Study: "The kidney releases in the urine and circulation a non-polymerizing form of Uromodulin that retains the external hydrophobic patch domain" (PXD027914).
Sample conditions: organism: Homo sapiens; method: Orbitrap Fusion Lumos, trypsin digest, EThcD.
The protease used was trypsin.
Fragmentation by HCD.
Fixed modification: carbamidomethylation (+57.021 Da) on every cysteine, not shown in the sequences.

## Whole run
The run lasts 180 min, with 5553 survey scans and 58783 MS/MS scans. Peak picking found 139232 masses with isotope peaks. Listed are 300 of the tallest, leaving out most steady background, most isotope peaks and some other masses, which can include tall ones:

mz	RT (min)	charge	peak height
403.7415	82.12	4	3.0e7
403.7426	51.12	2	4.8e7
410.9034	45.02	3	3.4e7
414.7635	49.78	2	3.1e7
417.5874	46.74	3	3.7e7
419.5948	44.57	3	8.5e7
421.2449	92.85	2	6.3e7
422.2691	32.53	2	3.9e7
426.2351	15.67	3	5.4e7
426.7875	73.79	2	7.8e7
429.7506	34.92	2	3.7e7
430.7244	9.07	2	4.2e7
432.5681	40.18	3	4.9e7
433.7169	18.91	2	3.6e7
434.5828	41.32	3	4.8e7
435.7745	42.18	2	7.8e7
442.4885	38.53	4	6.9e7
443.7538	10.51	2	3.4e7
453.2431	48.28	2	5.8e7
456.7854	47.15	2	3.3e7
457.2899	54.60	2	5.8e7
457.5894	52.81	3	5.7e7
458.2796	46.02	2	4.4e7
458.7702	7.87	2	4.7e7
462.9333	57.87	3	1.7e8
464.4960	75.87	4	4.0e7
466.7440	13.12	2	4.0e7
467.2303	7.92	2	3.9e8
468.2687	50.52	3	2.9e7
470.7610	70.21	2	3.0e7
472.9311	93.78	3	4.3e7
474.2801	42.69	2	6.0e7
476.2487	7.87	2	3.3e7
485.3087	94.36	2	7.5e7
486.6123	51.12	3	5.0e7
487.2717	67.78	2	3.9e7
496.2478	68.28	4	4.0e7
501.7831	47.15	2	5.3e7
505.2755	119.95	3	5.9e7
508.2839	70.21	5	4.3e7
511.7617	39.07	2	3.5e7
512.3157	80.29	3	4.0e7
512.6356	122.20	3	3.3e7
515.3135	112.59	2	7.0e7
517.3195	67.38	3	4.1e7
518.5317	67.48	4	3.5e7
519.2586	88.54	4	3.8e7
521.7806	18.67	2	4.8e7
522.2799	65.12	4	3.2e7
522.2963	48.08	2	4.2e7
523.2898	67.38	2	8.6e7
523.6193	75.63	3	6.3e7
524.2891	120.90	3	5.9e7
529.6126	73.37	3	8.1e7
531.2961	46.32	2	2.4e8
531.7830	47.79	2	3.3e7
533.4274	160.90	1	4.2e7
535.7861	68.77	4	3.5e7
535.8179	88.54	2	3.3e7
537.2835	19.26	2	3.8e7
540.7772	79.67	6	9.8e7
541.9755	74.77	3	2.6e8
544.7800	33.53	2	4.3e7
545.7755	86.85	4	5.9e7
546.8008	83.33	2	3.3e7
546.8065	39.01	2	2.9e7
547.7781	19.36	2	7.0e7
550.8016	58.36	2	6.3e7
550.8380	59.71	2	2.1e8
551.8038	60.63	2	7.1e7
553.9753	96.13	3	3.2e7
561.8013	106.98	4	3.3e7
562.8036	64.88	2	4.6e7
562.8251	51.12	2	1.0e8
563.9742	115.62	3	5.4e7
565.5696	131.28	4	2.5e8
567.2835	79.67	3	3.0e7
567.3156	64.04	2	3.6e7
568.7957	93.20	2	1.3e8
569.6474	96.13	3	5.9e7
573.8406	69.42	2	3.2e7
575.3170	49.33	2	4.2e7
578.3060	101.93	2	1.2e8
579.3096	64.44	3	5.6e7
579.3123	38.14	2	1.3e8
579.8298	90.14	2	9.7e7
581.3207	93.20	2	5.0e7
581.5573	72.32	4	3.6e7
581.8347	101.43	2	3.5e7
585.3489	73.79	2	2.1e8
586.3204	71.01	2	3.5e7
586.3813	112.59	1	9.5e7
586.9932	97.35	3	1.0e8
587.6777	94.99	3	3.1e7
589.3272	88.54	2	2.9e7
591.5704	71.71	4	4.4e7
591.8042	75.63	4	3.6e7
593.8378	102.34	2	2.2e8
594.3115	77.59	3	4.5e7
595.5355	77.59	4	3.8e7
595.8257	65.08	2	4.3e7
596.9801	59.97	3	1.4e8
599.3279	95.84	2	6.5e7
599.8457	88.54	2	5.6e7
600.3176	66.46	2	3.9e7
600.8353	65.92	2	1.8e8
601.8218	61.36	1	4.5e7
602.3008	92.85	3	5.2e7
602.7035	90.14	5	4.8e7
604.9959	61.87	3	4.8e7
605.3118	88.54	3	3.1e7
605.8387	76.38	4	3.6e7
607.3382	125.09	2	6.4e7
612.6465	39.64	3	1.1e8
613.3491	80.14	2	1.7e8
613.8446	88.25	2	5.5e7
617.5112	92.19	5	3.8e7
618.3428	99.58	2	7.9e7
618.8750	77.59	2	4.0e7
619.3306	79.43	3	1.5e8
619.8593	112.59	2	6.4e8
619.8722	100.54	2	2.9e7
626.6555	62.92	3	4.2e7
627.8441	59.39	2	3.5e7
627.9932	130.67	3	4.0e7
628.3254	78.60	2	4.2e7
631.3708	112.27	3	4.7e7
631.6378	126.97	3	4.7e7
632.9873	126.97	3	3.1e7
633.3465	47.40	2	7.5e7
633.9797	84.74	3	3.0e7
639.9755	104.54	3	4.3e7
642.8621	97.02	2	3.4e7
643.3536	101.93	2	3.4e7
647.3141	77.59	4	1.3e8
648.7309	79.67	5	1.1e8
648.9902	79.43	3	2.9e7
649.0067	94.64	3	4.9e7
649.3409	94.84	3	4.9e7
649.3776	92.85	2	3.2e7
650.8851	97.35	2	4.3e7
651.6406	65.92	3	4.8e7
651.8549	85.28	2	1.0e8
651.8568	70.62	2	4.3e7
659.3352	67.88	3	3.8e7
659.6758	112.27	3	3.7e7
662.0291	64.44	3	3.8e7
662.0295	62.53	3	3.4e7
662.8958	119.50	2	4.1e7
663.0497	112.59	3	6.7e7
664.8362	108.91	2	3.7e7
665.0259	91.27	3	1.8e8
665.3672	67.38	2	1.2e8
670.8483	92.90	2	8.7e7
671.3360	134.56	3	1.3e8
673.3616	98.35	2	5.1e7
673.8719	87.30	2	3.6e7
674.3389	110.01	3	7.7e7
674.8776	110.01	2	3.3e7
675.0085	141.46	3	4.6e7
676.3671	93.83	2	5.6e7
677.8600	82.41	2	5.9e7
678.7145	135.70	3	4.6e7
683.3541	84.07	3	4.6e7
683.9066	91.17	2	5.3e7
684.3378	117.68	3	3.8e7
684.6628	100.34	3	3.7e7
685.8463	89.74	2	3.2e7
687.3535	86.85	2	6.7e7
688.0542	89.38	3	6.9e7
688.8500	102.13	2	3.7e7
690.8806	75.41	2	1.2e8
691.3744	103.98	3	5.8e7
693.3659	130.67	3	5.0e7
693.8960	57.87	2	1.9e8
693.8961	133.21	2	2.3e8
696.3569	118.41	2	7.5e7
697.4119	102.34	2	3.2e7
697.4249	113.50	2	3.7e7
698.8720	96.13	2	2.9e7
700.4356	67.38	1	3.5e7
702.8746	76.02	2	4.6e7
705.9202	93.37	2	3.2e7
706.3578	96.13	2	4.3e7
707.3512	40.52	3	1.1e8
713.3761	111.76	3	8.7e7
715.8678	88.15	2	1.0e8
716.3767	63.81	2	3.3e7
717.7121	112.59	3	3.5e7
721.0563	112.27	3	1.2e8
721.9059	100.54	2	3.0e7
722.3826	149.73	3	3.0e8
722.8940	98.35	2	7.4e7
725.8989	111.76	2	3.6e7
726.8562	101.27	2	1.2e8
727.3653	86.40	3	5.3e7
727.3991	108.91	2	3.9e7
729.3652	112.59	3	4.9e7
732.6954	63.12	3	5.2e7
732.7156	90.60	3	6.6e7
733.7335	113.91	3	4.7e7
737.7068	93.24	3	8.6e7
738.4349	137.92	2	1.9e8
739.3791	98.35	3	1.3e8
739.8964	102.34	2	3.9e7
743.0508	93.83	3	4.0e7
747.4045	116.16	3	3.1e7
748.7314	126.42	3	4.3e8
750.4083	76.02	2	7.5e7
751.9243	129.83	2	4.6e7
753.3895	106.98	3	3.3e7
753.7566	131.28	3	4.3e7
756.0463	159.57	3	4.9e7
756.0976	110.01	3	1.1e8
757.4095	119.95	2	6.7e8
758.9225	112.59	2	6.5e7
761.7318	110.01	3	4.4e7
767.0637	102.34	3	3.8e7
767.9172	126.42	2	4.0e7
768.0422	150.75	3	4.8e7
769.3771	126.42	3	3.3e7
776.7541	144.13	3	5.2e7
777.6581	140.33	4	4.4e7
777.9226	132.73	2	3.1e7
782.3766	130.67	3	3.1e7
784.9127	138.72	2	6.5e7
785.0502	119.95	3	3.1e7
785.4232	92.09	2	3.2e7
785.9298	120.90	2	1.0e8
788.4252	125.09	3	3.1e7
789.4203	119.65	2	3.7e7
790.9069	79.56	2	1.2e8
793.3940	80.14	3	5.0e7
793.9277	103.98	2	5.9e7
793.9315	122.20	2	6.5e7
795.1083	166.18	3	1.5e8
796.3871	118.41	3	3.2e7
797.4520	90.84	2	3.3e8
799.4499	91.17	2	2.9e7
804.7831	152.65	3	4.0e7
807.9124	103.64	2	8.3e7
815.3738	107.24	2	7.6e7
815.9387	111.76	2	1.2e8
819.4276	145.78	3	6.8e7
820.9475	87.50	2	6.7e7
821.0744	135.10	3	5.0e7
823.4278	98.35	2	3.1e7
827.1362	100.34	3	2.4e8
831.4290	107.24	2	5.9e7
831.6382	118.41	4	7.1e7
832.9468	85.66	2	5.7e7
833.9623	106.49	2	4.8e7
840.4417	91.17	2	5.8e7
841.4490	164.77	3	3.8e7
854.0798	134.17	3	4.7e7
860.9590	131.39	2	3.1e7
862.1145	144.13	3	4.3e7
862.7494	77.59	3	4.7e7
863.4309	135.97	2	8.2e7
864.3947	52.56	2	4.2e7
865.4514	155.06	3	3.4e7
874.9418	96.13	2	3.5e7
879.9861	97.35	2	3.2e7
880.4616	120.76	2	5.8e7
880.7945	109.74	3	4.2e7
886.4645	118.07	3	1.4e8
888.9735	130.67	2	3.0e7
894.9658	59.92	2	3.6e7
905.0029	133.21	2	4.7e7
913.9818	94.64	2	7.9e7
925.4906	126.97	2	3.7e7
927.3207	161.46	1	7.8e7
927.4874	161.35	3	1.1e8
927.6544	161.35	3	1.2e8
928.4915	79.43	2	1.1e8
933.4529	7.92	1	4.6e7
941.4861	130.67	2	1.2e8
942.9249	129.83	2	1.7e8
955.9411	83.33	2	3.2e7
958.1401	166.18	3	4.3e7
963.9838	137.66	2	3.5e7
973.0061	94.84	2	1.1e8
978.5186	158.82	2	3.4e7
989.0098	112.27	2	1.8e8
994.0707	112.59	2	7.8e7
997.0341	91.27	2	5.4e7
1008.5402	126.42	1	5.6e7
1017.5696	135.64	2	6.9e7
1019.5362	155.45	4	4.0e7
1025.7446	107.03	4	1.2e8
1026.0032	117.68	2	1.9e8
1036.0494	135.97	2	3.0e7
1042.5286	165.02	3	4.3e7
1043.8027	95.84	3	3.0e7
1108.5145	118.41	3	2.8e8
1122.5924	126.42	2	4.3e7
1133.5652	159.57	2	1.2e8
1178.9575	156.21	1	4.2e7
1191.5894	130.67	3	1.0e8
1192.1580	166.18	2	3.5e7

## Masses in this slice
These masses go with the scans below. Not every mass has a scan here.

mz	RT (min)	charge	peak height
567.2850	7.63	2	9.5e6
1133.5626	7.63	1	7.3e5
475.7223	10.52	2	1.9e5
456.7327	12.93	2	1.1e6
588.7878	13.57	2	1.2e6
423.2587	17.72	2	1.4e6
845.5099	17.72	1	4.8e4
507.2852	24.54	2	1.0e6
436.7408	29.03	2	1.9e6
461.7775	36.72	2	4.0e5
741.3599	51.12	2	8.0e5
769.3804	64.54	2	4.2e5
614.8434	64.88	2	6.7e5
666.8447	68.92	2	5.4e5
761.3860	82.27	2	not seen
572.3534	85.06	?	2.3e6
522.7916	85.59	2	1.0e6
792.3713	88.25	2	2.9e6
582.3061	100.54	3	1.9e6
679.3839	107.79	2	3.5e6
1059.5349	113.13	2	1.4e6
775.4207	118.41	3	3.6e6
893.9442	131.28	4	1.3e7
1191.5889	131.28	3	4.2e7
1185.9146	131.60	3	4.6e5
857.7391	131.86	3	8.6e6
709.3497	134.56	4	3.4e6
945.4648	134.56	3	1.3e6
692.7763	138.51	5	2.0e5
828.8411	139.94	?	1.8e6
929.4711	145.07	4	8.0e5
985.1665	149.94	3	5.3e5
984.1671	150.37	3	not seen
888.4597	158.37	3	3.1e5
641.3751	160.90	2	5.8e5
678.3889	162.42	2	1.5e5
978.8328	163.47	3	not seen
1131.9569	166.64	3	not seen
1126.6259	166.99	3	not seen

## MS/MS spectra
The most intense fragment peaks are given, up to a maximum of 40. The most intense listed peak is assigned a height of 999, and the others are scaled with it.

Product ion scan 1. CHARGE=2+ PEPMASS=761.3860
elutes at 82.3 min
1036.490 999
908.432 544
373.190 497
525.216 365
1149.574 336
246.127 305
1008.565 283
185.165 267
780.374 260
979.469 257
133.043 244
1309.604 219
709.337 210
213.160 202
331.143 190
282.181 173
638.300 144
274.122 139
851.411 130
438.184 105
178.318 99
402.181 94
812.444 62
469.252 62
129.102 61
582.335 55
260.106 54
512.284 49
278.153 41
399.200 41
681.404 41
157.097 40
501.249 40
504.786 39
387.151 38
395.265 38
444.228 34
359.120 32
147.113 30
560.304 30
Possible peptides:
- IVCLGAGAAAISCMK, probability 0.99
Ions assigned:
129.10,y1-H2O+
133.04,immonium C(cam)
147.11,y1+
185.17,a2+
213.16,b2+
246.13,internal CL-CO
260.11,internal VC
274.12,internal CL
278.15,y2+
331.14,internal CLG
373.19,b3+
402.18,internal CLGA
438.18,y3+
525.22,y4+
638.30,y5+
709.34,y6+
780.37,y7+
851.41,y8+
908.43,y9+
979.47,y10+
1036.49,y11+
1149.57,y12+
1309.60,y13+

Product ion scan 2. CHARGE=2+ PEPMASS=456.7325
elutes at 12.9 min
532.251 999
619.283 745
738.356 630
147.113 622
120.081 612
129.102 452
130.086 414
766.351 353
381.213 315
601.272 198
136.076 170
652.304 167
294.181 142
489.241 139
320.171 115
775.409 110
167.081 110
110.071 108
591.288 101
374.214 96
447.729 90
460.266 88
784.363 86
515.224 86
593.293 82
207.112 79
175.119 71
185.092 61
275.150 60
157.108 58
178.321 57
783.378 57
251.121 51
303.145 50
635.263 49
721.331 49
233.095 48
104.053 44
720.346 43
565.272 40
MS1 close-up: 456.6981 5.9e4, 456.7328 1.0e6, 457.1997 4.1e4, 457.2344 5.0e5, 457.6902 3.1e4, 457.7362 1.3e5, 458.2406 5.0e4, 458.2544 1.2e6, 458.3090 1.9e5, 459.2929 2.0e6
Possible peptides:
- RYPDSFK, probability 0.99
Ions assigned:
120.08,immonium F
129.10,y1-H2O+
130.09,y1-NH3+
136.08,immonium Y
147.11,y1+
294.18,y2+
303.15,b2-NH3+
320.17,b2+
381.21,y3+
447.73,precursor-H2O++
515.22,b4-NH3+
532.25,b4+
591.29,a5+
593.29,y5+
601.27,b5-H2O+
619.28,b5+
738.36,a6+
766.35,b6+

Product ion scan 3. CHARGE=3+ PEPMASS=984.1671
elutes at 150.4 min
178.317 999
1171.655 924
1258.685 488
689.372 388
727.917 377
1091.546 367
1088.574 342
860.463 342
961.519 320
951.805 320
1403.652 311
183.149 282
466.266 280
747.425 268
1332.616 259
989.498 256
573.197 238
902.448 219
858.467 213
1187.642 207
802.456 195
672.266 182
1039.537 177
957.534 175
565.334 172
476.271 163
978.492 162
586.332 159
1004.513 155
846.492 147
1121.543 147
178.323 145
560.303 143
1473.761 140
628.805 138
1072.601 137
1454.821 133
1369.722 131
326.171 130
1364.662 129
Possible peptides:
- QQAM[+15.9949]DVLAPHIEQASQVMVNALLNEGK, probability 0.90
Ions assigned:
560.30,y5+
573.20,b5-NH3+
672.27,b6-NH3+
858.47,y8+
957.53,y9+
978.49,precursor-NH3+++
1039.54,y19++
1088.57,y10+
1187.64,y11+
1332.62,b12-NH3+
1473.76,y14+

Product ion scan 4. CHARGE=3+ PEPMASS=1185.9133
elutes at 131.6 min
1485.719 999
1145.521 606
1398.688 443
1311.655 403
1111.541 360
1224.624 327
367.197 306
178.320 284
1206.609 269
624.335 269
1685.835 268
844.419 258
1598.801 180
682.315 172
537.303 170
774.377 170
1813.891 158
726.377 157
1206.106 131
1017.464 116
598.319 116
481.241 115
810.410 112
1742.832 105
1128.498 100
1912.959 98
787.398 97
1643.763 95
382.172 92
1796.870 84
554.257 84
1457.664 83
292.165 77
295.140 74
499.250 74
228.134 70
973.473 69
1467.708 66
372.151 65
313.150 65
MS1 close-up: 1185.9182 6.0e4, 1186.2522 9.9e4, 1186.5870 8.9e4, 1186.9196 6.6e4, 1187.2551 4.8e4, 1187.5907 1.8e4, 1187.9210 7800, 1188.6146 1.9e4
Possible peptides:
- GDYKPNVNEQPGSASVVQSISSSLN[-17.0265]GIGYSGIGYK, probability 0.70
- something else, probability 0.30
Ions assigned:
228.13,internal VQ
292.17,y2-H2O+
313.15,internal PGSA
367.20,y3+
372.15,internal NEQ
499.25,y10-NH3++
537.30,y5+
554.26,internal PNVNE
624.34,y6+
682.32,internal PNVNEQ
774.38,b7+
787.40,y7+
844.42,y8+
1017.46,b9+
1111.54,y11+
1128.50,b10-NH3+
1145.52,b10+
1206.11,y25++
1206.61,y12-H2O+
1224.62,y12+
1311.66,y13+
1398.69,y14+
1457.66,b14+
1467.71,y15-H2O+
1485.72,y15+
1598.80,y16+
1643.76,b16+
1685.84,y17+
1742.83,b17+
1796.87,y18-NH3+
1813.89,y18+
1912.96,y19+

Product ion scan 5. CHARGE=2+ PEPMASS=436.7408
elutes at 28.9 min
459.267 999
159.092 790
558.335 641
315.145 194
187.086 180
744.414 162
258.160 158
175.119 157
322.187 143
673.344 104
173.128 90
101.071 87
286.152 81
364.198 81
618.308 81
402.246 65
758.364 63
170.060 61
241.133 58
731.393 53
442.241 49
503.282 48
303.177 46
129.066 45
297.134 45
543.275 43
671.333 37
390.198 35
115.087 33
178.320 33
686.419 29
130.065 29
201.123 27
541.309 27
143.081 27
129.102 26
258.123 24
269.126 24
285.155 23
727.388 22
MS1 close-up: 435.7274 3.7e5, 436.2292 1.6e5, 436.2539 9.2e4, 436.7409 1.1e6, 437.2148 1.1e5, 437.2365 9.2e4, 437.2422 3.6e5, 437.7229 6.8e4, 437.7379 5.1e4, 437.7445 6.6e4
Possible peptides:
- GAWVGVQR, probability 0.99
Ions assigned:
101.07,a2+
129.07,b2+
159.09,immonium W
175.12,y1+
258.12,internal AW
285.16,internal GVQ
286.15,y2-NH3+
297.13,b3-H2O+
303.18,y2+
315.15,b3+
364.20,y6-NH3++
402.25,y3+
442.24,y4-NH3+
459.27,y4+
541.31,y5-NH3+
558.34,y5+
727.39,y6-NH3+
744.41,y6+
Likely co-fragmented peptide: AAIDLGADK/2 at m/z 437.24, with b2+ 143.08, y4+ 390.20, y5+ 503.28, y6+ 618.31, y7+ 731.39

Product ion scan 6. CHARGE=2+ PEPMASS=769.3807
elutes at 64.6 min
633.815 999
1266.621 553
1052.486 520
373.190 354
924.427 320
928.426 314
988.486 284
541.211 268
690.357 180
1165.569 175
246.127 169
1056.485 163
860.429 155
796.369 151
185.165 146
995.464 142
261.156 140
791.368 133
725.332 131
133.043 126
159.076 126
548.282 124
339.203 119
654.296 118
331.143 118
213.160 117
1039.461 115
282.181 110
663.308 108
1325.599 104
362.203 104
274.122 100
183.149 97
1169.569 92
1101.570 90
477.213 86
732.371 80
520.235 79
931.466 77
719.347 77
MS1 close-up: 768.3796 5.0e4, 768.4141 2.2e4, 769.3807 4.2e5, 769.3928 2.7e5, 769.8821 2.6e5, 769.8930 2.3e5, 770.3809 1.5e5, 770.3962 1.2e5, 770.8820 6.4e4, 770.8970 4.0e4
Relative to scan 1, the neutral mass is about 15.99 Da heavier. The peaks in common include scan 1's b2+ and b3+. Moved by the same mass: scan 1's y4+ to 541.21, y5+ to 654.30, y6+ to 725.33, y7+ to 796.37, y9+ to 924.43.
Possible peptides:
- IVCLGAGAAAISCM[+15.9949]K, probability 0.99
Ions assigned:
133.04,immonium C(cam)
185.17,a2+
213.16,b2+
331.14,internal CLG
373.19,b3+
477.21,y4-CH4SO+
541.21,y4+
654.30,y5+
663.31,y13++
725.33,y6+
732.37,y7-CH4SO+
796.37,y7+
860.43,y9-CH4SO+
924.43,y9+
931.47,y10-CH4SO+
988.49,y11-CH4SO+
995.46,y10+
1052.49,y11+
1101.57,y12-CH4SO+
1165.57,y12+
1325.60,y13+

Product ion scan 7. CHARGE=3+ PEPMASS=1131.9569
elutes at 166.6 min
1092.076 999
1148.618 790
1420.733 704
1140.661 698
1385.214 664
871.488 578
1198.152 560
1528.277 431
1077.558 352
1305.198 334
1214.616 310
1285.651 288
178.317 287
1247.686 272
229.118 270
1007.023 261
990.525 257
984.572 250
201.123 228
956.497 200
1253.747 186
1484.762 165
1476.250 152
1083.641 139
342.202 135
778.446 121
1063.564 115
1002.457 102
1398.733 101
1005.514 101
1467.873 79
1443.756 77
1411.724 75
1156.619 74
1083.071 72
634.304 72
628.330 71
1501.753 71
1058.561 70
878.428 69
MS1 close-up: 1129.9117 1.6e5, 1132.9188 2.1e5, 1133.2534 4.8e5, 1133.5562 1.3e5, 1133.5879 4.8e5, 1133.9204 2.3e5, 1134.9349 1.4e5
Possible peptides:
- VNNGEM[+15.9949]LGVEDVKEILAVTLLGVIPESQAVLK, probability 0.60
- something else, probability 0.40
Ions assigned:
871.49,y8+
984.57,y9+
1005.51,b19-H2O++
1083.64,y10+
1140.66,y11+
1253.75,y12+
1467.87,y14+

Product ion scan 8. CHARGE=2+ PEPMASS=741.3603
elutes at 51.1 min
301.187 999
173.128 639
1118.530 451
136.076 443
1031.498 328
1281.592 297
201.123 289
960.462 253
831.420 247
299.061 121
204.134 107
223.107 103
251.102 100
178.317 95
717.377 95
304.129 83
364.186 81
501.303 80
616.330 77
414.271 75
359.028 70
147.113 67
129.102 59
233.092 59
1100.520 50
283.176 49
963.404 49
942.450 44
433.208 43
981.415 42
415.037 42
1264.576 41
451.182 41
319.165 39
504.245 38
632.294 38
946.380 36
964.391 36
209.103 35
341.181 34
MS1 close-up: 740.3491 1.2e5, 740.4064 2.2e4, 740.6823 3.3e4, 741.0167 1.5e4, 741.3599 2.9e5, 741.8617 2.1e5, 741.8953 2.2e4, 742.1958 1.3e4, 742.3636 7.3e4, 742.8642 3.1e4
Possible peptides:
- SIYSAENTDSLPGK, probability 0.99
Ions assigned:
129.10,y1-H2O+
136.08,immonium Y
147.11,y1+
173.13,a2+
201.12,b2+
204.13,y2+
223.11,internal YS-CO
233.09,internal YS-H2O
251.10,internal YS
283.18,y3-H2O+
301.19,y3+
364.19,b3+
414.27,y4+
433.21,b4-H2O+
451.18,internal YSAE
501.30,y5+
504.25,b5-H2O+
616.33,y6+
632.29,y12-H2O++
717.38,y7+
831.42,y8+
942.45,y9-H2O+
960.46,y9+
963.40,b9-H2O+
964.39,b9-NH3+
981.42,b9+
1031.50,y10+
1100.52,y11-H2O+
1118.53,y11+
1264.58,y12-NH3+
1281.59,y12+

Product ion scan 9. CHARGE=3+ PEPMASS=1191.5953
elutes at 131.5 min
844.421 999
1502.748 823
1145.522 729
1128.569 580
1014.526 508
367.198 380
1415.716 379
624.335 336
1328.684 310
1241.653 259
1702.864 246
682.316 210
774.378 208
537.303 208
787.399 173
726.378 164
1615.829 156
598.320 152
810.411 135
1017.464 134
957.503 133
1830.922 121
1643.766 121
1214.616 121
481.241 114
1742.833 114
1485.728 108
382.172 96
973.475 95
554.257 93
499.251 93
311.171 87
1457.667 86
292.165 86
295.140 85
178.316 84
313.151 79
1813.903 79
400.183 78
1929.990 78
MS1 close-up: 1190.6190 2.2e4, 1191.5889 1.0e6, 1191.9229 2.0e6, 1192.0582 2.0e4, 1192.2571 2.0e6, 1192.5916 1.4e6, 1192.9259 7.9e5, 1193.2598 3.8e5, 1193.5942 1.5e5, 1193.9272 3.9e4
Possible peptides:
- GDYKPNVNEQPGSASVVQSISSSLNGIGYSGIGYK, probability 0.99
Ions assigned:
292.17,y2-H2O+
311.17,internal PNV
313.15,internal PGSA
367.20,y3+
400.18,internal PGSAS
499.25,y10-NH3++
537.30,y5+
554.26,internal PNVNE
624.34,y6+
682.32,internal PNVNEQ
774.38,b7+
787.40,y7+
844.42,y8+
957.50,y9+
1014.53,y10+
1017.46,b9+
1128.57,y11+
1145.52,b10+
1214.62,y25++
1241.65,y12+
1328.68,y13+
1415.72,y14+
1457.67,b14+
1485.73,y15-NH3+
1502.75,y15+
1615.83,y16+
1643.77,b16+
1702.86,y17+
1742.83,b17+
1813.90,y18-NH3+
1830.92,y18+
1929.99,y19+

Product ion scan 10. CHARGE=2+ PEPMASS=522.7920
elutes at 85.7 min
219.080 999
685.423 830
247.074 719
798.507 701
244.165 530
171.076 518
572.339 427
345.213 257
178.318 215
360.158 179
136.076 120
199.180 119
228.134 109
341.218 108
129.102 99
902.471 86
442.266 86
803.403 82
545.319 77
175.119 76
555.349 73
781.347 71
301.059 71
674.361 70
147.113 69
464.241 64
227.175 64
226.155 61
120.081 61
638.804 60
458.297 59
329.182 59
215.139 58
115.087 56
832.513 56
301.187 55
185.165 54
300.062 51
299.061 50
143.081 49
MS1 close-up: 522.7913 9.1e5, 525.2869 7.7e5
Possible peptides:
- DMLLNITPK, probability 0.99
Ions assigned:
129.10,y1-H2O+
147.11,y1+
199.18,internal LL-CO
215.14,internal IT
219.08,a2+
226.16,y2-H2O+
227.18,internal LL
228.13,internal LN
244.17,y2+
247.07,b2+
329.18,internal NIT
341.22,internal LLN
345.21,y3+
360.16,b3+
442.27,internal LNIT
458.30,y4+
572.34,y5+
685.42,y6+
798.51,y7+

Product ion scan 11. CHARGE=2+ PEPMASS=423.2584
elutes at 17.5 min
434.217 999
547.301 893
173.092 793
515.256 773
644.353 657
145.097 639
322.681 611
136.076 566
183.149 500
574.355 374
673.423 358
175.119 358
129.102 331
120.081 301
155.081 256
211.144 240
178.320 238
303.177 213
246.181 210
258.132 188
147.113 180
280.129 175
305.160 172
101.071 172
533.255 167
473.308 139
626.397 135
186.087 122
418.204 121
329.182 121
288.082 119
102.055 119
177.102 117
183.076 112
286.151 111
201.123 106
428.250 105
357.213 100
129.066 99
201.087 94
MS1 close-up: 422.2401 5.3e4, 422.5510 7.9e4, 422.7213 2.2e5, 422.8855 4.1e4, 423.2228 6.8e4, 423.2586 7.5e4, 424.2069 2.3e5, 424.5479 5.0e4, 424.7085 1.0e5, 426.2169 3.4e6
Possible peptides:
- TAVTVQVK, probability 0.99
Ions assigned:
101.07,immonium Q
129.10,y1-H2O+
145.10,a2+
147.11,y1+
155.08,b2-H2O+
173.09,b2+
246.18,y2+
329.18,internal TVQ
357.21,y3-NH3+
428.25,internal VTVQ
473.31,y4+
574.36,y5+
673.42,y6+

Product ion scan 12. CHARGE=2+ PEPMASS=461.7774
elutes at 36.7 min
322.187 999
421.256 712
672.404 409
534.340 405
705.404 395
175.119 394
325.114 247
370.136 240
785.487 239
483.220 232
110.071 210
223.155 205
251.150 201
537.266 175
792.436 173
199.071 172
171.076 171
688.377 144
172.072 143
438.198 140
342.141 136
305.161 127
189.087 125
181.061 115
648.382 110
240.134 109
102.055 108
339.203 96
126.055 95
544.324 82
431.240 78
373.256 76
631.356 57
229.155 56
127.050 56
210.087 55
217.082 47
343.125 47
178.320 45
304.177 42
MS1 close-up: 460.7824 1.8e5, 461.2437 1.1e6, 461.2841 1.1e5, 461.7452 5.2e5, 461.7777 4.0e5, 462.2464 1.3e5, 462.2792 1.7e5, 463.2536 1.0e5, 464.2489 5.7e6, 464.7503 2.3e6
Possible peptides:
- HLALDVVR, probability 0.99
Ions assigned:
110.07,immonium H
175.12,y1+
223.16,a2+
251.15,b2+
304.18,b3-H2O+
322.19,b3+
373.26,y3+
631.36,b6-H2O+
672.40,y6+
785.49,y7+

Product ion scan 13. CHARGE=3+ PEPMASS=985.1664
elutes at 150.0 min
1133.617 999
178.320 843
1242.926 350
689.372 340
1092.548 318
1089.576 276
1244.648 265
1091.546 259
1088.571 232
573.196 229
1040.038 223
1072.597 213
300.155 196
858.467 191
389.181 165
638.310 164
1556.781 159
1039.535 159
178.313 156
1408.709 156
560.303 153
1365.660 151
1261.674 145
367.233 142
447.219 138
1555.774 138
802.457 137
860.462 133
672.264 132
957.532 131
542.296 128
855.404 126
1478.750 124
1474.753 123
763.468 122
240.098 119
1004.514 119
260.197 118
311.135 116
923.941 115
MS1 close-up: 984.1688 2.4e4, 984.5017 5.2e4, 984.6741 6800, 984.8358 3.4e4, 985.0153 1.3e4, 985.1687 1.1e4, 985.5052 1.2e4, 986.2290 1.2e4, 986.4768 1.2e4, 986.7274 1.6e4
Possible peptides:
- QQAM[+15.9949]DVLAPHIEQASQVMVNALLNEGK as its M+3 isotope, probability 0.60
- something else, probability 0.40
Ions assigned:
240.10,b2-NH3+
311.14,b3-NH3+
447.22,y4+
542.30,y5-H2O+
560.30,y5+
573.20,b5-NH3+
672.26,b6-NH3+
855.40,b8-H2O+
858.47,y8+
957.53,y9+
1039.54,y19++
1040.04,y19++ isotope
1088.57,y10+
1089.58,y10+ isotope
1365.66,b25-NH3++

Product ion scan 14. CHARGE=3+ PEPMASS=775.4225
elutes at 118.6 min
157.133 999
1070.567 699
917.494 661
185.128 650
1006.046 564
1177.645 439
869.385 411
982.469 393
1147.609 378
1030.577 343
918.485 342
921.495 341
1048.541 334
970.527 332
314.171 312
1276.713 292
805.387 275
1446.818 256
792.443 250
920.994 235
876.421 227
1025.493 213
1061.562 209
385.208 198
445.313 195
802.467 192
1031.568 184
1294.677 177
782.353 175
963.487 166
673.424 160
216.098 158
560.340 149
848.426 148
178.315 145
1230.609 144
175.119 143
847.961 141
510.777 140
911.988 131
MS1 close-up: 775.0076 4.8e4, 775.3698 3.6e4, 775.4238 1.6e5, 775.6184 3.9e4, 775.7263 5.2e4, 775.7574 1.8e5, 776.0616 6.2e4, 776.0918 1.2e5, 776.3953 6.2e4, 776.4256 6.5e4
Possible peptides:
- ALEAVEQHGIVFIDEIDKVAK, probability 0.99
Ions assigned:
157.13,a2+
185.13,b2+
314.17,b3+
385.21,b4+
445.31,y4+
560.34,y5+
673.42,y6+
792.44,y14++
802.47,y7+
847.96,y15-NH3++
911.99,y16-H2O++
917.49,y8+
920.99,y16++
921.50,y16++ isotope
970.53,y17++
1006.05,y18++
1030.58,y9+
1048.54,b10+
1061.56,y19-H2O++
1070.57,y19++
1147.61,b11+
1177.65,y10+
1276.71,y11+
1294.68,b12+
1446.82,y13+

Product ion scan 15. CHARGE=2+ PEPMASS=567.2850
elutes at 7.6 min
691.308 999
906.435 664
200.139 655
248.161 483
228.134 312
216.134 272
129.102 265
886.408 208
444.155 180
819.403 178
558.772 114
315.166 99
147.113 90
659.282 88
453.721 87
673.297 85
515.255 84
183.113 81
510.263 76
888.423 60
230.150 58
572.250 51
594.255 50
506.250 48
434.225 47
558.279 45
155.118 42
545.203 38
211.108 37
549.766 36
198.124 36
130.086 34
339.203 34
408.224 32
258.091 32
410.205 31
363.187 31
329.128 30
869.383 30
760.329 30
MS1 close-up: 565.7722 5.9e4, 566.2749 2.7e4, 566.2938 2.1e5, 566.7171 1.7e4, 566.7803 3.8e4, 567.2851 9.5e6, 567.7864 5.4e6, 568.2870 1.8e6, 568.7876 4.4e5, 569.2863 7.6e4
Possible peptides:
- NLSKPCADTK, probability 0.99
Ions assigned:
129.10,y1-H2O+
130.09,y1-NH3+
147.11,y1+
198.12,internal SK-H2O
200.14,a2+
211.11,b2-NH3+
216.13,internal SK
228.13,b2+
230.15,y2-H2O+
248.16,y2+
258.09,internal PC
315.17,b3+
329.13,internal PCA
363.19,y3+
410.21,y7++
434.23,y4+
444.16,internal PCAD
453.72,y8++
510.26,y9++
545.20,internal PCADT
558.28,precursor-H2O++
558.77,precursor-NH3++
594.26,y5+
673.30,y6-H2O+
691.31,y6+
819.40,y7+
869.38,b8-NH3+
886.41,b8+
888.42,y8-H2O+
906.44,y8+

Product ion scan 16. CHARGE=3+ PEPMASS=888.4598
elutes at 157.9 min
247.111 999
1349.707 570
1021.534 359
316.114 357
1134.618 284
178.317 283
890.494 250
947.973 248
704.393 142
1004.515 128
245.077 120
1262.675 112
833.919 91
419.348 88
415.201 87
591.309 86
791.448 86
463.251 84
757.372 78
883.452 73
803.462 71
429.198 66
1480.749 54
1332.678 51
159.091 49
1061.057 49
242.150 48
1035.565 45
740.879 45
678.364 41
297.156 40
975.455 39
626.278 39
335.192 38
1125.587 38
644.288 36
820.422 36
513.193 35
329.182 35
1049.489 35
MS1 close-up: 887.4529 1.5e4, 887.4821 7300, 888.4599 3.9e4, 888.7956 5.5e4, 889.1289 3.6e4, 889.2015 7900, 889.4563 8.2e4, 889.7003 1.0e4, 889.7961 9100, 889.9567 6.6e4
Possible peptides:
- MKSLAFIKDPDAYWVEIIQPAPM, probability 0.90
Ions assigned:
159.09,immonium W
247.11,y2+
297.16,internal QPA
415.20,y4+
678.36,b6+
740.88,b13++
791.45,b7+
833.92,b14++
883.45,b15++
947.97,b16++
1004.52,b17++
1061.06,b18++
1480.75,b13+
Likely co-fragmented peptide: DEAISQLMSVIQGATSK/2 at m/z 889.45, with b2+ 245.08, b3+ 316.11, y3+ 335.19, b4+ 429.20, y5+ 463.25, y6+ 591.31, b6+ 644.29, y7+ 704.39, b7+ 757.37, y8+ 803.46, y9+ 890.49, y10+ 1021.53, y11+ 1134.62, y12+ 1262.68, y13+ 1349.71

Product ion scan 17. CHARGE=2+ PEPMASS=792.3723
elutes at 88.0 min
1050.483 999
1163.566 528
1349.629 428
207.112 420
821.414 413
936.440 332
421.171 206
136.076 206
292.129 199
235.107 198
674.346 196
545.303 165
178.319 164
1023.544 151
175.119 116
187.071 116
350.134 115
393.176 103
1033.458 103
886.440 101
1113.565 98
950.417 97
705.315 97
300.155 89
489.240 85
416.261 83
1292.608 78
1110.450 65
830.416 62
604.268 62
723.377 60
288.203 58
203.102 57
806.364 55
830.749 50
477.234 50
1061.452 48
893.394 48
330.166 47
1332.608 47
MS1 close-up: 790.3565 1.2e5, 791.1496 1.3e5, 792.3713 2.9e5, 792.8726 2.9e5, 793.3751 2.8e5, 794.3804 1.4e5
Possible peptides:
- AYGEINDFEEQLR, probability 0.99
Ions assigned:
136.08,immonium Y
175.12,y1+
187.07,internal GE
207.11,a2+
235.11,b2+
288.20,y2+
292.13,b3+
300.16,internal GEI
350.13,internal YGE
393.18,a4+
416.26,y3+
421.17,b4+
545.30,y4+
674.35,y5+
821.41,y6+
936.44,y7+
1033.46,y8-NH3+
1050.48,y8+
1163.57,y9+
1292.61,y10+
1332.61,y11-NH3+
1349.63,y11+

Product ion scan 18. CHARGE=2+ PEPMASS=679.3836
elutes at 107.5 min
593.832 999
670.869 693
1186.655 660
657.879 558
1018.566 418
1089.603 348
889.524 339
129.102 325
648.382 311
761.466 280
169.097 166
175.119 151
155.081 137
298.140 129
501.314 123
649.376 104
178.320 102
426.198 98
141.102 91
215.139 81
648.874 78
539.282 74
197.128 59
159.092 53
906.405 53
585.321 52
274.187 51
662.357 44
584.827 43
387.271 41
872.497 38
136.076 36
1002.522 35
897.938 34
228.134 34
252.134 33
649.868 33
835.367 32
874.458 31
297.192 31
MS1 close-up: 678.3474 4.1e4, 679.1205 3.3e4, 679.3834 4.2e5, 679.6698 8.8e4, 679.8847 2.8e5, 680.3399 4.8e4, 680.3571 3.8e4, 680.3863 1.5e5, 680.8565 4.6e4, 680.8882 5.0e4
Possible peptides: unknown

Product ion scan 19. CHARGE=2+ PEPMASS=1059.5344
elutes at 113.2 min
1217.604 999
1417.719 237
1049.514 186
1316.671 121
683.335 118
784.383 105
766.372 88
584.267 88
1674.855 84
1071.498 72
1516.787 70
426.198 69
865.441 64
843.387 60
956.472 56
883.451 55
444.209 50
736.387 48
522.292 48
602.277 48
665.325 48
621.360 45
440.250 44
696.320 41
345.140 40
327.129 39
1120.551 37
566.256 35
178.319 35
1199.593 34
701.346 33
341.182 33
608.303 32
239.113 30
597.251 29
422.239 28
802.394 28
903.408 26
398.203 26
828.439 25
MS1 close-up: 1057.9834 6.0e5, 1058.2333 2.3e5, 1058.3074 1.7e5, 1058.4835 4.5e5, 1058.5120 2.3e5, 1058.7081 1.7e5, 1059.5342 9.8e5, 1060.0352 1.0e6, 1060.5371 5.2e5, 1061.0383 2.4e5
Possible peptides:
- AGDTVGTVTVPAPTDDVFIDK, probability 0.99
Ions assigned:
327.13,b4-H2O+
345.14,b4+
426.20,b5-H2O+
444.21,b5+
522.29,y4+
584.27,b7-H2O+
597.25,internal PAPTDD
602.28,b7+
621.36,y5+
683.34,b8-H2O+
701.35,b8+
736.39,y6+
784.38,b9-H2O+
802.39,b9+
883.45,b10-H2O+
1049.51,y9+
1120.55,y10+
1199.59,y11-H2O+
1217.60,y11+
1316.67,y12+
1417.72,y13+
1516.79,y14+
1674.86,y16+

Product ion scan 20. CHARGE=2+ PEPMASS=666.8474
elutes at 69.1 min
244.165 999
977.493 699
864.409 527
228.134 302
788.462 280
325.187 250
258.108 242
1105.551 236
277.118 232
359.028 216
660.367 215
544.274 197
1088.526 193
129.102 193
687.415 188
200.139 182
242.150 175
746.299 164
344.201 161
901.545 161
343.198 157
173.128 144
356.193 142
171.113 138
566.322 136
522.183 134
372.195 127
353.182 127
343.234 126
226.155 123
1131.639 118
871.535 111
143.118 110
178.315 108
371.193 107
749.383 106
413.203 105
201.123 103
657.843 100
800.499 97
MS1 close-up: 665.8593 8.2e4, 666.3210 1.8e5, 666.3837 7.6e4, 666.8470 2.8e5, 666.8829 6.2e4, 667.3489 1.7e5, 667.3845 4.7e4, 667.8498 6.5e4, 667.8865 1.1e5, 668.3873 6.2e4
Possible peptides:
- GGIQLDENYVPK, probability 0.90
Ions assigned:
129.10,y1-H2O+
143.12,internal GI-CO
171.11,internal GI
200.14,a3+
226.16,y2-H2O+
228.13,b3+
242.15,internal IQ
244.17,y2+
343.23,y3+
356.19,b4+
522.18,internal DENY
544.27,y9-H2O++
657.84,precursor-H2O++
749.38,y6+
864.41,y7+
977.49,y8+
1088.53,y9-NH3+
1105.55,y9+

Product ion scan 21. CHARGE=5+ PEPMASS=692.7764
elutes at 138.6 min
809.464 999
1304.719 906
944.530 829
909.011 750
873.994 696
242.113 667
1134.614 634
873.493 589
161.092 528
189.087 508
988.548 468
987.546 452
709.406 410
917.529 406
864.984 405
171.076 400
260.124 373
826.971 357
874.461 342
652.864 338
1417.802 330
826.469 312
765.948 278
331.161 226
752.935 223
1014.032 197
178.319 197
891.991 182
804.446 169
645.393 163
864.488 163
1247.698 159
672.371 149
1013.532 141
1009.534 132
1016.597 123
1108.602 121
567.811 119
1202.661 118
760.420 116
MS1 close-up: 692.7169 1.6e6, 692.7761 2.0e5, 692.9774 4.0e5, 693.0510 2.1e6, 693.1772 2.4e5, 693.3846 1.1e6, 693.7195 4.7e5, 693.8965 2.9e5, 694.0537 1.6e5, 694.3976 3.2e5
Possible peptides:
- LIDRPIRPLFPEGFMNEVQVVCTVVSTSKK, probability 0.60
- something else, probability 0.40
Ions assigned:
752.94,b13++
826.47,b14++
826.97,b14++ isotope
891.99,b15++
1009.53,y9+
1013.53,b17++
1014.03,b17++ isotope
1108.60,y10+
Likely co-fragmented peptide: TSAAQSLIGLFLNDQELKK/3 at m/z 692.72, with b2+ 189.09, b3+ 260.12, b4+ 331.16, y5+ 645.39, y6+ 760.42, y7+ 874.46, y8+ 987.55, y9+ 1134.61, y10+ 1247.70, y11+ 1304.72, y12+ 1417.80

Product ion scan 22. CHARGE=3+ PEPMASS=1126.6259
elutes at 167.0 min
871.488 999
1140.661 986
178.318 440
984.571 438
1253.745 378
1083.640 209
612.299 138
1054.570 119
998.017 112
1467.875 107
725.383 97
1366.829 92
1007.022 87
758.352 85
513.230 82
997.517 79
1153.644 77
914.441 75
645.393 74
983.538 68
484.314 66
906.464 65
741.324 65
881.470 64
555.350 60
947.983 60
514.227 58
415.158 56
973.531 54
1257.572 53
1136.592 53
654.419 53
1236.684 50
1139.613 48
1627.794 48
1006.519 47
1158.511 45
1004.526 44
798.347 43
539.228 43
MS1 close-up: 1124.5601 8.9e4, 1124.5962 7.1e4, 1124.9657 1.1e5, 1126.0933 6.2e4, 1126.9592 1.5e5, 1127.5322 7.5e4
Possible peptides:
- VNNGEMLGVEDVKEILAVTLLGVIPESQAVLK, probability 0.90
Ions assigned:
415.16,internal NNGE
484.31,internal KEIL
513.23,internal PESQA
514.23,b5+
612.30,internal PESQAV
645.39,y6+
741.32,b7-NH3+
758.35,b7+
798.35,b8-NH3+
871.49,y8+
906.46,b17++
914.44,b9+
984.57,y9+
997.52,b19-H2O++
998.02,b19-NH3++
1006.52,b19++
1007.02,b19++ isotope
1083.64,y10+
1139.61,b22-NH3++
1140.66,y11+
1158.51,b11+
1253.75,y12+
1257.57,b12+
1366.83,y13+
1467.88,y14+
1627.79,b15+

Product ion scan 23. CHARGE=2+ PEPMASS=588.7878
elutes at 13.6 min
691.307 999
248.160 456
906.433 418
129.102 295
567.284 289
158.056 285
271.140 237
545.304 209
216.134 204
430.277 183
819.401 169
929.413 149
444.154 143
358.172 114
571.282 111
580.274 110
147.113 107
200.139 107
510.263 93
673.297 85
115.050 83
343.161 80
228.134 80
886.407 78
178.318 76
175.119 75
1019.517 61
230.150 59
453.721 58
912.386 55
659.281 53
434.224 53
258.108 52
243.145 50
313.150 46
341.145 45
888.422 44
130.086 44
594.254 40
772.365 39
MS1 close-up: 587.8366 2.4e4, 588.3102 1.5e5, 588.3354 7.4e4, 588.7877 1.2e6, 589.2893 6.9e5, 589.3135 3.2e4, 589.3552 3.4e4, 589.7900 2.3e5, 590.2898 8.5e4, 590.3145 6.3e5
Relative to scan 15, the neutral mass is about 43.01 Da heavier. Shared peaks include scan 15's y2+, y4+, y5+, y6+, y7+, y8+, y8++ and y9++. Shifted by that mass: that scan's b2+ to 271.14, b3+ to 358.17, b8+ to 929.41.
Possible peptides:
- [+43.0058]-NLSKPCADTK, probability 0.85
- something else, probability 0.15
Ions assigned:
129.10,y1-H2O+
130.09,y1-NH3+
147.11,y1+
158.06,b1+
216.13,internal SK
230.15,y2-H2O+
243.15,a2+
248.16,y2+
271.14,b2+
341.15,b3-NH3+
358.17,b3+
434.22,y4+
444.15,internal PCAD
453.72,y8++
510.26,y9++
580.27,precursor-NH3++
594.25,y5+
673.30,y6-H2O+
691.31,y6+
819.40,y7+
888.42,y8-H2O+
906.43,y8+
912.39,b8-NH3+
929.41,b8+
1019.52,y9+

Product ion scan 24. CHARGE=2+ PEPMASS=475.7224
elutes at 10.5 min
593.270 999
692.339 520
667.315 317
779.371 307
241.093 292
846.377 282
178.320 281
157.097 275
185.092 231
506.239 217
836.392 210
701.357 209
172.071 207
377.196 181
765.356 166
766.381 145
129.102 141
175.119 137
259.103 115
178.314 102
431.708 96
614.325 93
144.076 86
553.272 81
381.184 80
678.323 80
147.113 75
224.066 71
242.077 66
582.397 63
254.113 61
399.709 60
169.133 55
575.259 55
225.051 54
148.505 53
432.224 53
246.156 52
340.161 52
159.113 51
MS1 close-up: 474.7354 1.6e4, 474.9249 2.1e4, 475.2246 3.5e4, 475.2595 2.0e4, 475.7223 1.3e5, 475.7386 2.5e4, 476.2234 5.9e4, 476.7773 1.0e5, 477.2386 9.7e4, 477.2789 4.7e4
Possible peptides:
- NGSVSEMAR, probability 0.99
Ions assigned:
144.08,a2+
172.07,b2+
175.12,y1+
241.09,b3-H2O+
242.08,b3-NH3+
246.16,y2+
259.10,b3+
340.16,b4-H2O+
377.20,y3+
381.18,y7-H2O++
506.24,y4+
575.26,y5-H2O+
593.27,y5+
692.34,y6+
779.37,y7+
836.39,y8+

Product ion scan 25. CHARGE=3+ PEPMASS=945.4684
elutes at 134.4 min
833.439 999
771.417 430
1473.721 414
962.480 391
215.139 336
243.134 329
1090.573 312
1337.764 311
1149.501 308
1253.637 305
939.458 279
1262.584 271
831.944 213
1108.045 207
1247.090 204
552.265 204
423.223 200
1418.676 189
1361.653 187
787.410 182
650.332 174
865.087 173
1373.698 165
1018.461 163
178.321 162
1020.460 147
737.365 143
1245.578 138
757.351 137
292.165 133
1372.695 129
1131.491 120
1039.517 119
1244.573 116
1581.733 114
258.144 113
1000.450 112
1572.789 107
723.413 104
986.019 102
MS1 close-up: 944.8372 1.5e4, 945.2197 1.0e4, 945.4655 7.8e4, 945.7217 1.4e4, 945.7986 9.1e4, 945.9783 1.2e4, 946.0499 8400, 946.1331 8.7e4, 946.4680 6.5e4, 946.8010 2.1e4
Possible peptides:
- ELVDYHNFMLVGYYKEPAIEFEK, probability 0.99
Ions assigned:
215.14,a2+
243.13,b2+
258.14,y2-H2O+
292.17,internal YK
423.22,y3+
552.27,y4+
737.37,y12++
757.35,b6+
833.44,y7+
939.46,precursor-H2O+++
962.48,y8+
1000.45,b8-H2O+
1018.46,b8+
1039.52,y17++
1090.57,y9+
1108.05,y18++
1131.49,b9-H2O+
1149.50,b9+
1244.57,b10-H2O+
1245.58,b10-H2O+ isotope
1247.09,y20++
1253.64,y10+
1262.58,b10+
1361.65,b11+
1418.68,b12+
1473.72,y12+
1572.79,y13+
1581.73,b13+

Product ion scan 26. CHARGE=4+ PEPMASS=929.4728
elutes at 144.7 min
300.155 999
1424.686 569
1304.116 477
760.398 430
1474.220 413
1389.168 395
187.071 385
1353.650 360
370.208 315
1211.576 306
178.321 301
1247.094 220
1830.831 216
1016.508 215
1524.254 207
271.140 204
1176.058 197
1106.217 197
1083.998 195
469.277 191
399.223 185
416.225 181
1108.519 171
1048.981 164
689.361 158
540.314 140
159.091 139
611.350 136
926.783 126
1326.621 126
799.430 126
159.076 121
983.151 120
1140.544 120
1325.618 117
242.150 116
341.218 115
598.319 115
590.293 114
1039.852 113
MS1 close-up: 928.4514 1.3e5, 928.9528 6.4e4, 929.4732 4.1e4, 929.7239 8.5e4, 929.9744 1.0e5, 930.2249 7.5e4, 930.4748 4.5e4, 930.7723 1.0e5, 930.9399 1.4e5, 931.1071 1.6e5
Possible peptides:
- DALVGAAAVVAAVNAAALAHQPHACGTVGCLQAYPGSR, probability 0.90
Ions assigned:
159.08,a2+
187.07,b2+
242.15,internal LQ
271.14,internal GAAA
300.16,b3+
341.22,internal ALVG
399.22,b4+
416.23,y4+
598.32,b7+
983.15,y29+++
1039.85,y31+++
1084.00,y20++
1106.22,y34+++
1108.52,y10+
1140.54,y21++
1176.06,y22++
1211.58,y23++
1247.09,y24++
1304.12,y25++
1353.65,y26++
1389.17,y27++
1424.69,y28++
1474.22,y29++
1524.25,b32-H2O++
1830.83,y17+

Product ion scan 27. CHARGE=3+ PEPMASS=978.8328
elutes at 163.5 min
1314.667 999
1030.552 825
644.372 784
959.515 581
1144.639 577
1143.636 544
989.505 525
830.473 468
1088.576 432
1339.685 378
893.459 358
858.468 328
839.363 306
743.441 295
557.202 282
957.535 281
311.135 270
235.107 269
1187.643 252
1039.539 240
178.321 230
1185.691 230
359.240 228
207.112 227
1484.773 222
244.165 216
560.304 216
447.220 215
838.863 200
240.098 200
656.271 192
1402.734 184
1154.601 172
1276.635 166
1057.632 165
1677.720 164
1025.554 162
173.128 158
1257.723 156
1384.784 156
Compared with scan 3, this peptide measures about 16.00 Da lighter. Shared peaks include scan 3's y5+, y8+, y9+, y10+, y11+ and y19++.
Possible peptides:
- QQAMDVLAPHIEQASQVMVNALLNEGK, probability 0.90
Ions assigned:
240.10,b2-NH3+
311.14,b3-NH3+
447.22,y4+
557.20,b5-NH3+
560.30,y5+
656.27,b6-NH3+
858.47,y8+
893.46,y25+++
957.54,y9+
1039.54,y19++
1088.58,y10+
1187.64,y11+
1339.69,y25++
1402.73,y13+
Likely co-fragmented peptide: SASILGLPLDPEGAFEIAR/2 at m/z 978.53, with y3+ 359.24, y9+ 989.51, y12+ 1314.67, y14+ 1484.77

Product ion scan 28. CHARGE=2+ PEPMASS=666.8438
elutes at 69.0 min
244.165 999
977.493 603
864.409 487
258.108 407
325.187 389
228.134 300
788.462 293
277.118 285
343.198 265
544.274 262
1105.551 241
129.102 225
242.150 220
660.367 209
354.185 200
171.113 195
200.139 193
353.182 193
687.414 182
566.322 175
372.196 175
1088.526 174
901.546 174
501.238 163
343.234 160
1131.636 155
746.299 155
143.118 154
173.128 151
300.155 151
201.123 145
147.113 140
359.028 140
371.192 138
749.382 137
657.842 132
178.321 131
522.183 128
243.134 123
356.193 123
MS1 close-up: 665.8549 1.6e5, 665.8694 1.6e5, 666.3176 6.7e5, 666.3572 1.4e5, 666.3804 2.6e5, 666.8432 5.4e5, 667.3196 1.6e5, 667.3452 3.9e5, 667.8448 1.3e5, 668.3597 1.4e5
Same precursor as scan 20 and at about the same time. The peaks in common include that scan's b3+, b4+, y2+, y3+, y6+, y7+, y8+ and y9+.
Possible peptides:
- GGIQLDENYVPK, probability 0.99
Ions assigned:
129.10,y1-H2O+
143.12,internal GI-CO
147.11,y1+
171.11,internal GI
200.14,a3+
228.13,b3+
242.15,internal IQ
244.17,y2+
343.23,y3+
356.19,b4+
522.18,internal DENY
544.27,y9-H2O++
657.84,precursor-H2O++
749.38,y6+
864.41,y7+
977.49,y8+
1088.53,y9-NH3+
1105.55,y9+

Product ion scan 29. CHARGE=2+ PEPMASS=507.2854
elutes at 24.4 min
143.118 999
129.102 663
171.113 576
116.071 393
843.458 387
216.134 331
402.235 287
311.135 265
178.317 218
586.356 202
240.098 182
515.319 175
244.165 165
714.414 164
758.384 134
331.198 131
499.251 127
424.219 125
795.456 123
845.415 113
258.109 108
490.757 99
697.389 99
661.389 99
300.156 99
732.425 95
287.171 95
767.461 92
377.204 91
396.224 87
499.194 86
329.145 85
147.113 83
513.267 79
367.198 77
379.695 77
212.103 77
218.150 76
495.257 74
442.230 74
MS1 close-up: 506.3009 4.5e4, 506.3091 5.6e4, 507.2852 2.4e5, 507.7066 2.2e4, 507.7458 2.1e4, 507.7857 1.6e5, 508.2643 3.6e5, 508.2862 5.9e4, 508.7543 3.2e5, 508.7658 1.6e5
Possible peptides:
- AVEQALASKP, probability 0.50
- AVEQAIASKP, probability 0.50
Mass alone cannot separate the I and L versions.
Ions assigned, assuming the first:
116.07,y1+
143.12,a2+
171.11,b2+
216.13,internal SK
240.10,internal EQ-H2O
244.17,y2+
258.11,internal EQ
287.17,internal ASK
300.16,b3+
311.14,internal EQA-H2O
329.15,internal EQA
331.20,y3+
402.24,y4+
442.23,internal EQAL
499.25,b5+
515.32,y5+
586.36,y6+
697.39,y7-NH3+
714.41,y7+
843.46,y8+

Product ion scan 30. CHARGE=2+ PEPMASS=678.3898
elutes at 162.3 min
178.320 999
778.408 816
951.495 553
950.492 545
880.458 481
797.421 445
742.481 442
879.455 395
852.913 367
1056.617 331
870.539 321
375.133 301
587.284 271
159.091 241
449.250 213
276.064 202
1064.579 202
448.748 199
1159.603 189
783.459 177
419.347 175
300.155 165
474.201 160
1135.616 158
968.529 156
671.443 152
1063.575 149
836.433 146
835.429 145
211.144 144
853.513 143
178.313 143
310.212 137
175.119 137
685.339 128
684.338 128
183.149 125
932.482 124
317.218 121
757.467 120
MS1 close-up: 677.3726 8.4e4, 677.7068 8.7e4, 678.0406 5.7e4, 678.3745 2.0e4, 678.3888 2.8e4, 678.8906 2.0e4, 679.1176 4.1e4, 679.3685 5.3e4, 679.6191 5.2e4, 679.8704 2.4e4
Possible peptides:
- DAIWQALAAVGLK, probability 0.90
Ions assigned:
159.09,immonium W
300.16,b3+
317.22,y3+
671.44,y7+
742.48,y8+
853.51,y9-NH3+
870.54,y9+
1056.62,y10+
Likely co-fragmented peptide: CDVVLPLVAIATPIEYTR/3 at m/z 677.37, with y1+ 175.12, b2+ 276.06, b3+ 375.13, b4+ 474.20, b5+ 587.28, b6+ 684.34, y6+ 778.41, b7+ 797.42, y7+ 879.46, y8+ 950.49, y9+ 1063.58

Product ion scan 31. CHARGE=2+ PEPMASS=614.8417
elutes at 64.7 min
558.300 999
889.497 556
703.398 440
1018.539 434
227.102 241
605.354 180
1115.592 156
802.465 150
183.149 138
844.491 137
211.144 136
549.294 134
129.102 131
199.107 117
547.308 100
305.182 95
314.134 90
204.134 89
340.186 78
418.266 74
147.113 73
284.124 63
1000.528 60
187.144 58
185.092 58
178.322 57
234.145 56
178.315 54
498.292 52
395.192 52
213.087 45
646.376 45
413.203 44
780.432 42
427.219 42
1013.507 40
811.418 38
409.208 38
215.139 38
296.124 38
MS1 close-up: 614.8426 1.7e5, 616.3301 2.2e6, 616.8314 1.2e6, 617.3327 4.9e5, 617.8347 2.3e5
Possible peptides:
- LPESVGVELTGK, probability 0.99
Ions assigned:
129.10,y1-H2O+
147.11,y1+
183.15,a2+
187.14,internal LT-CO
199.11,internal PE-CO
204.13,y2+
211.14,b2+
215.14,internal LT
227.10,internal PE
296.12,internal PES-H2O
305.18,y3+
314.13,internal PES
340.19,b3+
409.21,b4-H2O+
413.20,internal PESV
418.27,y4+
427.22,b4+
547.31,y5+
549.29,y11-H2O++
558.30,y11++
646.38,y6+
703.40,y7+
802.47,y8+
811.42,b8+
889.50,y9+
1000.53,y10-H2O+
1018.54,y10+
1115.59,y11+

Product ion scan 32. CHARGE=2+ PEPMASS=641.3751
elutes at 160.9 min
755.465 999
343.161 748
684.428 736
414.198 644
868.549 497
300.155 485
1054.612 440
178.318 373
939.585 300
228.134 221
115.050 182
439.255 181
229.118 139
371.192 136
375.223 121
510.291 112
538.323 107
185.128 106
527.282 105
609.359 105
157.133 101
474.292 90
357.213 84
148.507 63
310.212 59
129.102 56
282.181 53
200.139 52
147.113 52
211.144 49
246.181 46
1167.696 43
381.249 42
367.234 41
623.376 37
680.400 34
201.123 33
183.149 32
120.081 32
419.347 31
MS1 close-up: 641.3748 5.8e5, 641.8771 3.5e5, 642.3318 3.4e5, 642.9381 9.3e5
Possible peptides:
- [+43.0058]-ALDAIAPLVEVK, probability 0.90
Ions assigned:
115.05,b1+
129.10,y1-H2O+
147.11,y1+
157.13,internal AI-CO
183.15,internal PL-CO
185.13,internal AI
200.14,a2+
201.12,internal LD-CO
211.14,internal PL
228.13,b2+
229.12,internal LD
246.18,y2+
282.18,internal IAP
300.16,internal LDA
310.21,internal PLV
343.16,b3+
357.21,y3-H2O+
371.19,internal DAIA
375.22,y3+
381.25,internal APLV
414.20,b4+
439.26,internal PLVE
474.29,y4+
527.28,b5+
538.32,internal PLVEV
684.43,y6+
755.47,y7+
868.55,y8+
939.59,y9+
1054.61,y10+
1167.70,y11+

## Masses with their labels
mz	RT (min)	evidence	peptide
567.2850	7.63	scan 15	NLSKPCADTK
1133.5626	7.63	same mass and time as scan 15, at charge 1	NLSKPCADTK
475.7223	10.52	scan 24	NGSVSEMAR
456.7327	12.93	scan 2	RYPDSFK
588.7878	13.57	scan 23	[+43.0058]-NLSKPCADTK
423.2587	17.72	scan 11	TAVTVQVK
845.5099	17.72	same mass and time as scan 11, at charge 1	TAVTVQVK
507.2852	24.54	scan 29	AVEQALASKP (I or L uncertain)
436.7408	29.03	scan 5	GAWVGVQR
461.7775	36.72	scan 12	HLALDVVR
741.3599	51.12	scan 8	SIYSAENTDSLPGK
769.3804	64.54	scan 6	IVCLGAGAAAISCM[+15.9949]K
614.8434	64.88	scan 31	LPESVGVELTGK
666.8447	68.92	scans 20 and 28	GGIQLDENYVPK
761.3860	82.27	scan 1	IVCLGAGAAAISCMK
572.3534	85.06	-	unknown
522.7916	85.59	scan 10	DMLLNITPK
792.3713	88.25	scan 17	AYGEINDFEEQLR
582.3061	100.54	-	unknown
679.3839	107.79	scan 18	unknown
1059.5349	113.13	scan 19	AGDTVGTVTVPAPTDDVFIDK
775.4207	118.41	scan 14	ALEAVEQHGIVFIDEIDKVAK
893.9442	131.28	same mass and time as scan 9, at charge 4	GDYKPNVNEQPGSASVVQSISSSLNGIGYSGIGYK
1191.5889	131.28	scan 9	GDYKPNVNEQPGSASVVQSISSSLNGIGYSGIGYK
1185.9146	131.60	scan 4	GDYKPNVNEQPGSASVVQSISSSLN[-17.0265]GIGYSGIGYK (uncertain)
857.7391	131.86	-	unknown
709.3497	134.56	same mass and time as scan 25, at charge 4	ELVDYHNFMLVGYYKEPAIEFEK
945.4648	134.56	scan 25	ELVDYHNFMLVGYYKEPAIEFEK
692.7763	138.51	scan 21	LIDRPIRPLFPEGFMNEVQVVCTVVSTSKK (uncertain)
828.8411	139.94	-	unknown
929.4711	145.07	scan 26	DALVGAAAVVAAVNAAALAHQPHACGTVGCLQAYPGSR
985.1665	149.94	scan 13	QQAM[+15.9949]DVLAPHIEQASQVMVNALLNEGK as its M+3 isotope (uncertain)
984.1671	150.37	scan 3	QQAM[+15.9949]DVLAPHIEQASQVMVNALLNEGK
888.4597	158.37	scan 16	MKSLAFIKDPDAYWVEIIQPAPM
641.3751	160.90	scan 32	[+43.0058]-ALDAIAPLVEVK
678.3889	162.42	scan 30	DAIWQALAAVGLK
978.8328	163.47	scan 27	QQAMDVLAPHIEQASQVMVNALLNEGK
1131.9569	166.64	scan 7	VNNGEM[+15.9949]LGVEDVKEILAVTLLGVIPESQAVLK (uncertain)
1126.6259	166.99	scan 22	VNNGEMLGVEDVKEILAVTLLGVIPESQAVLK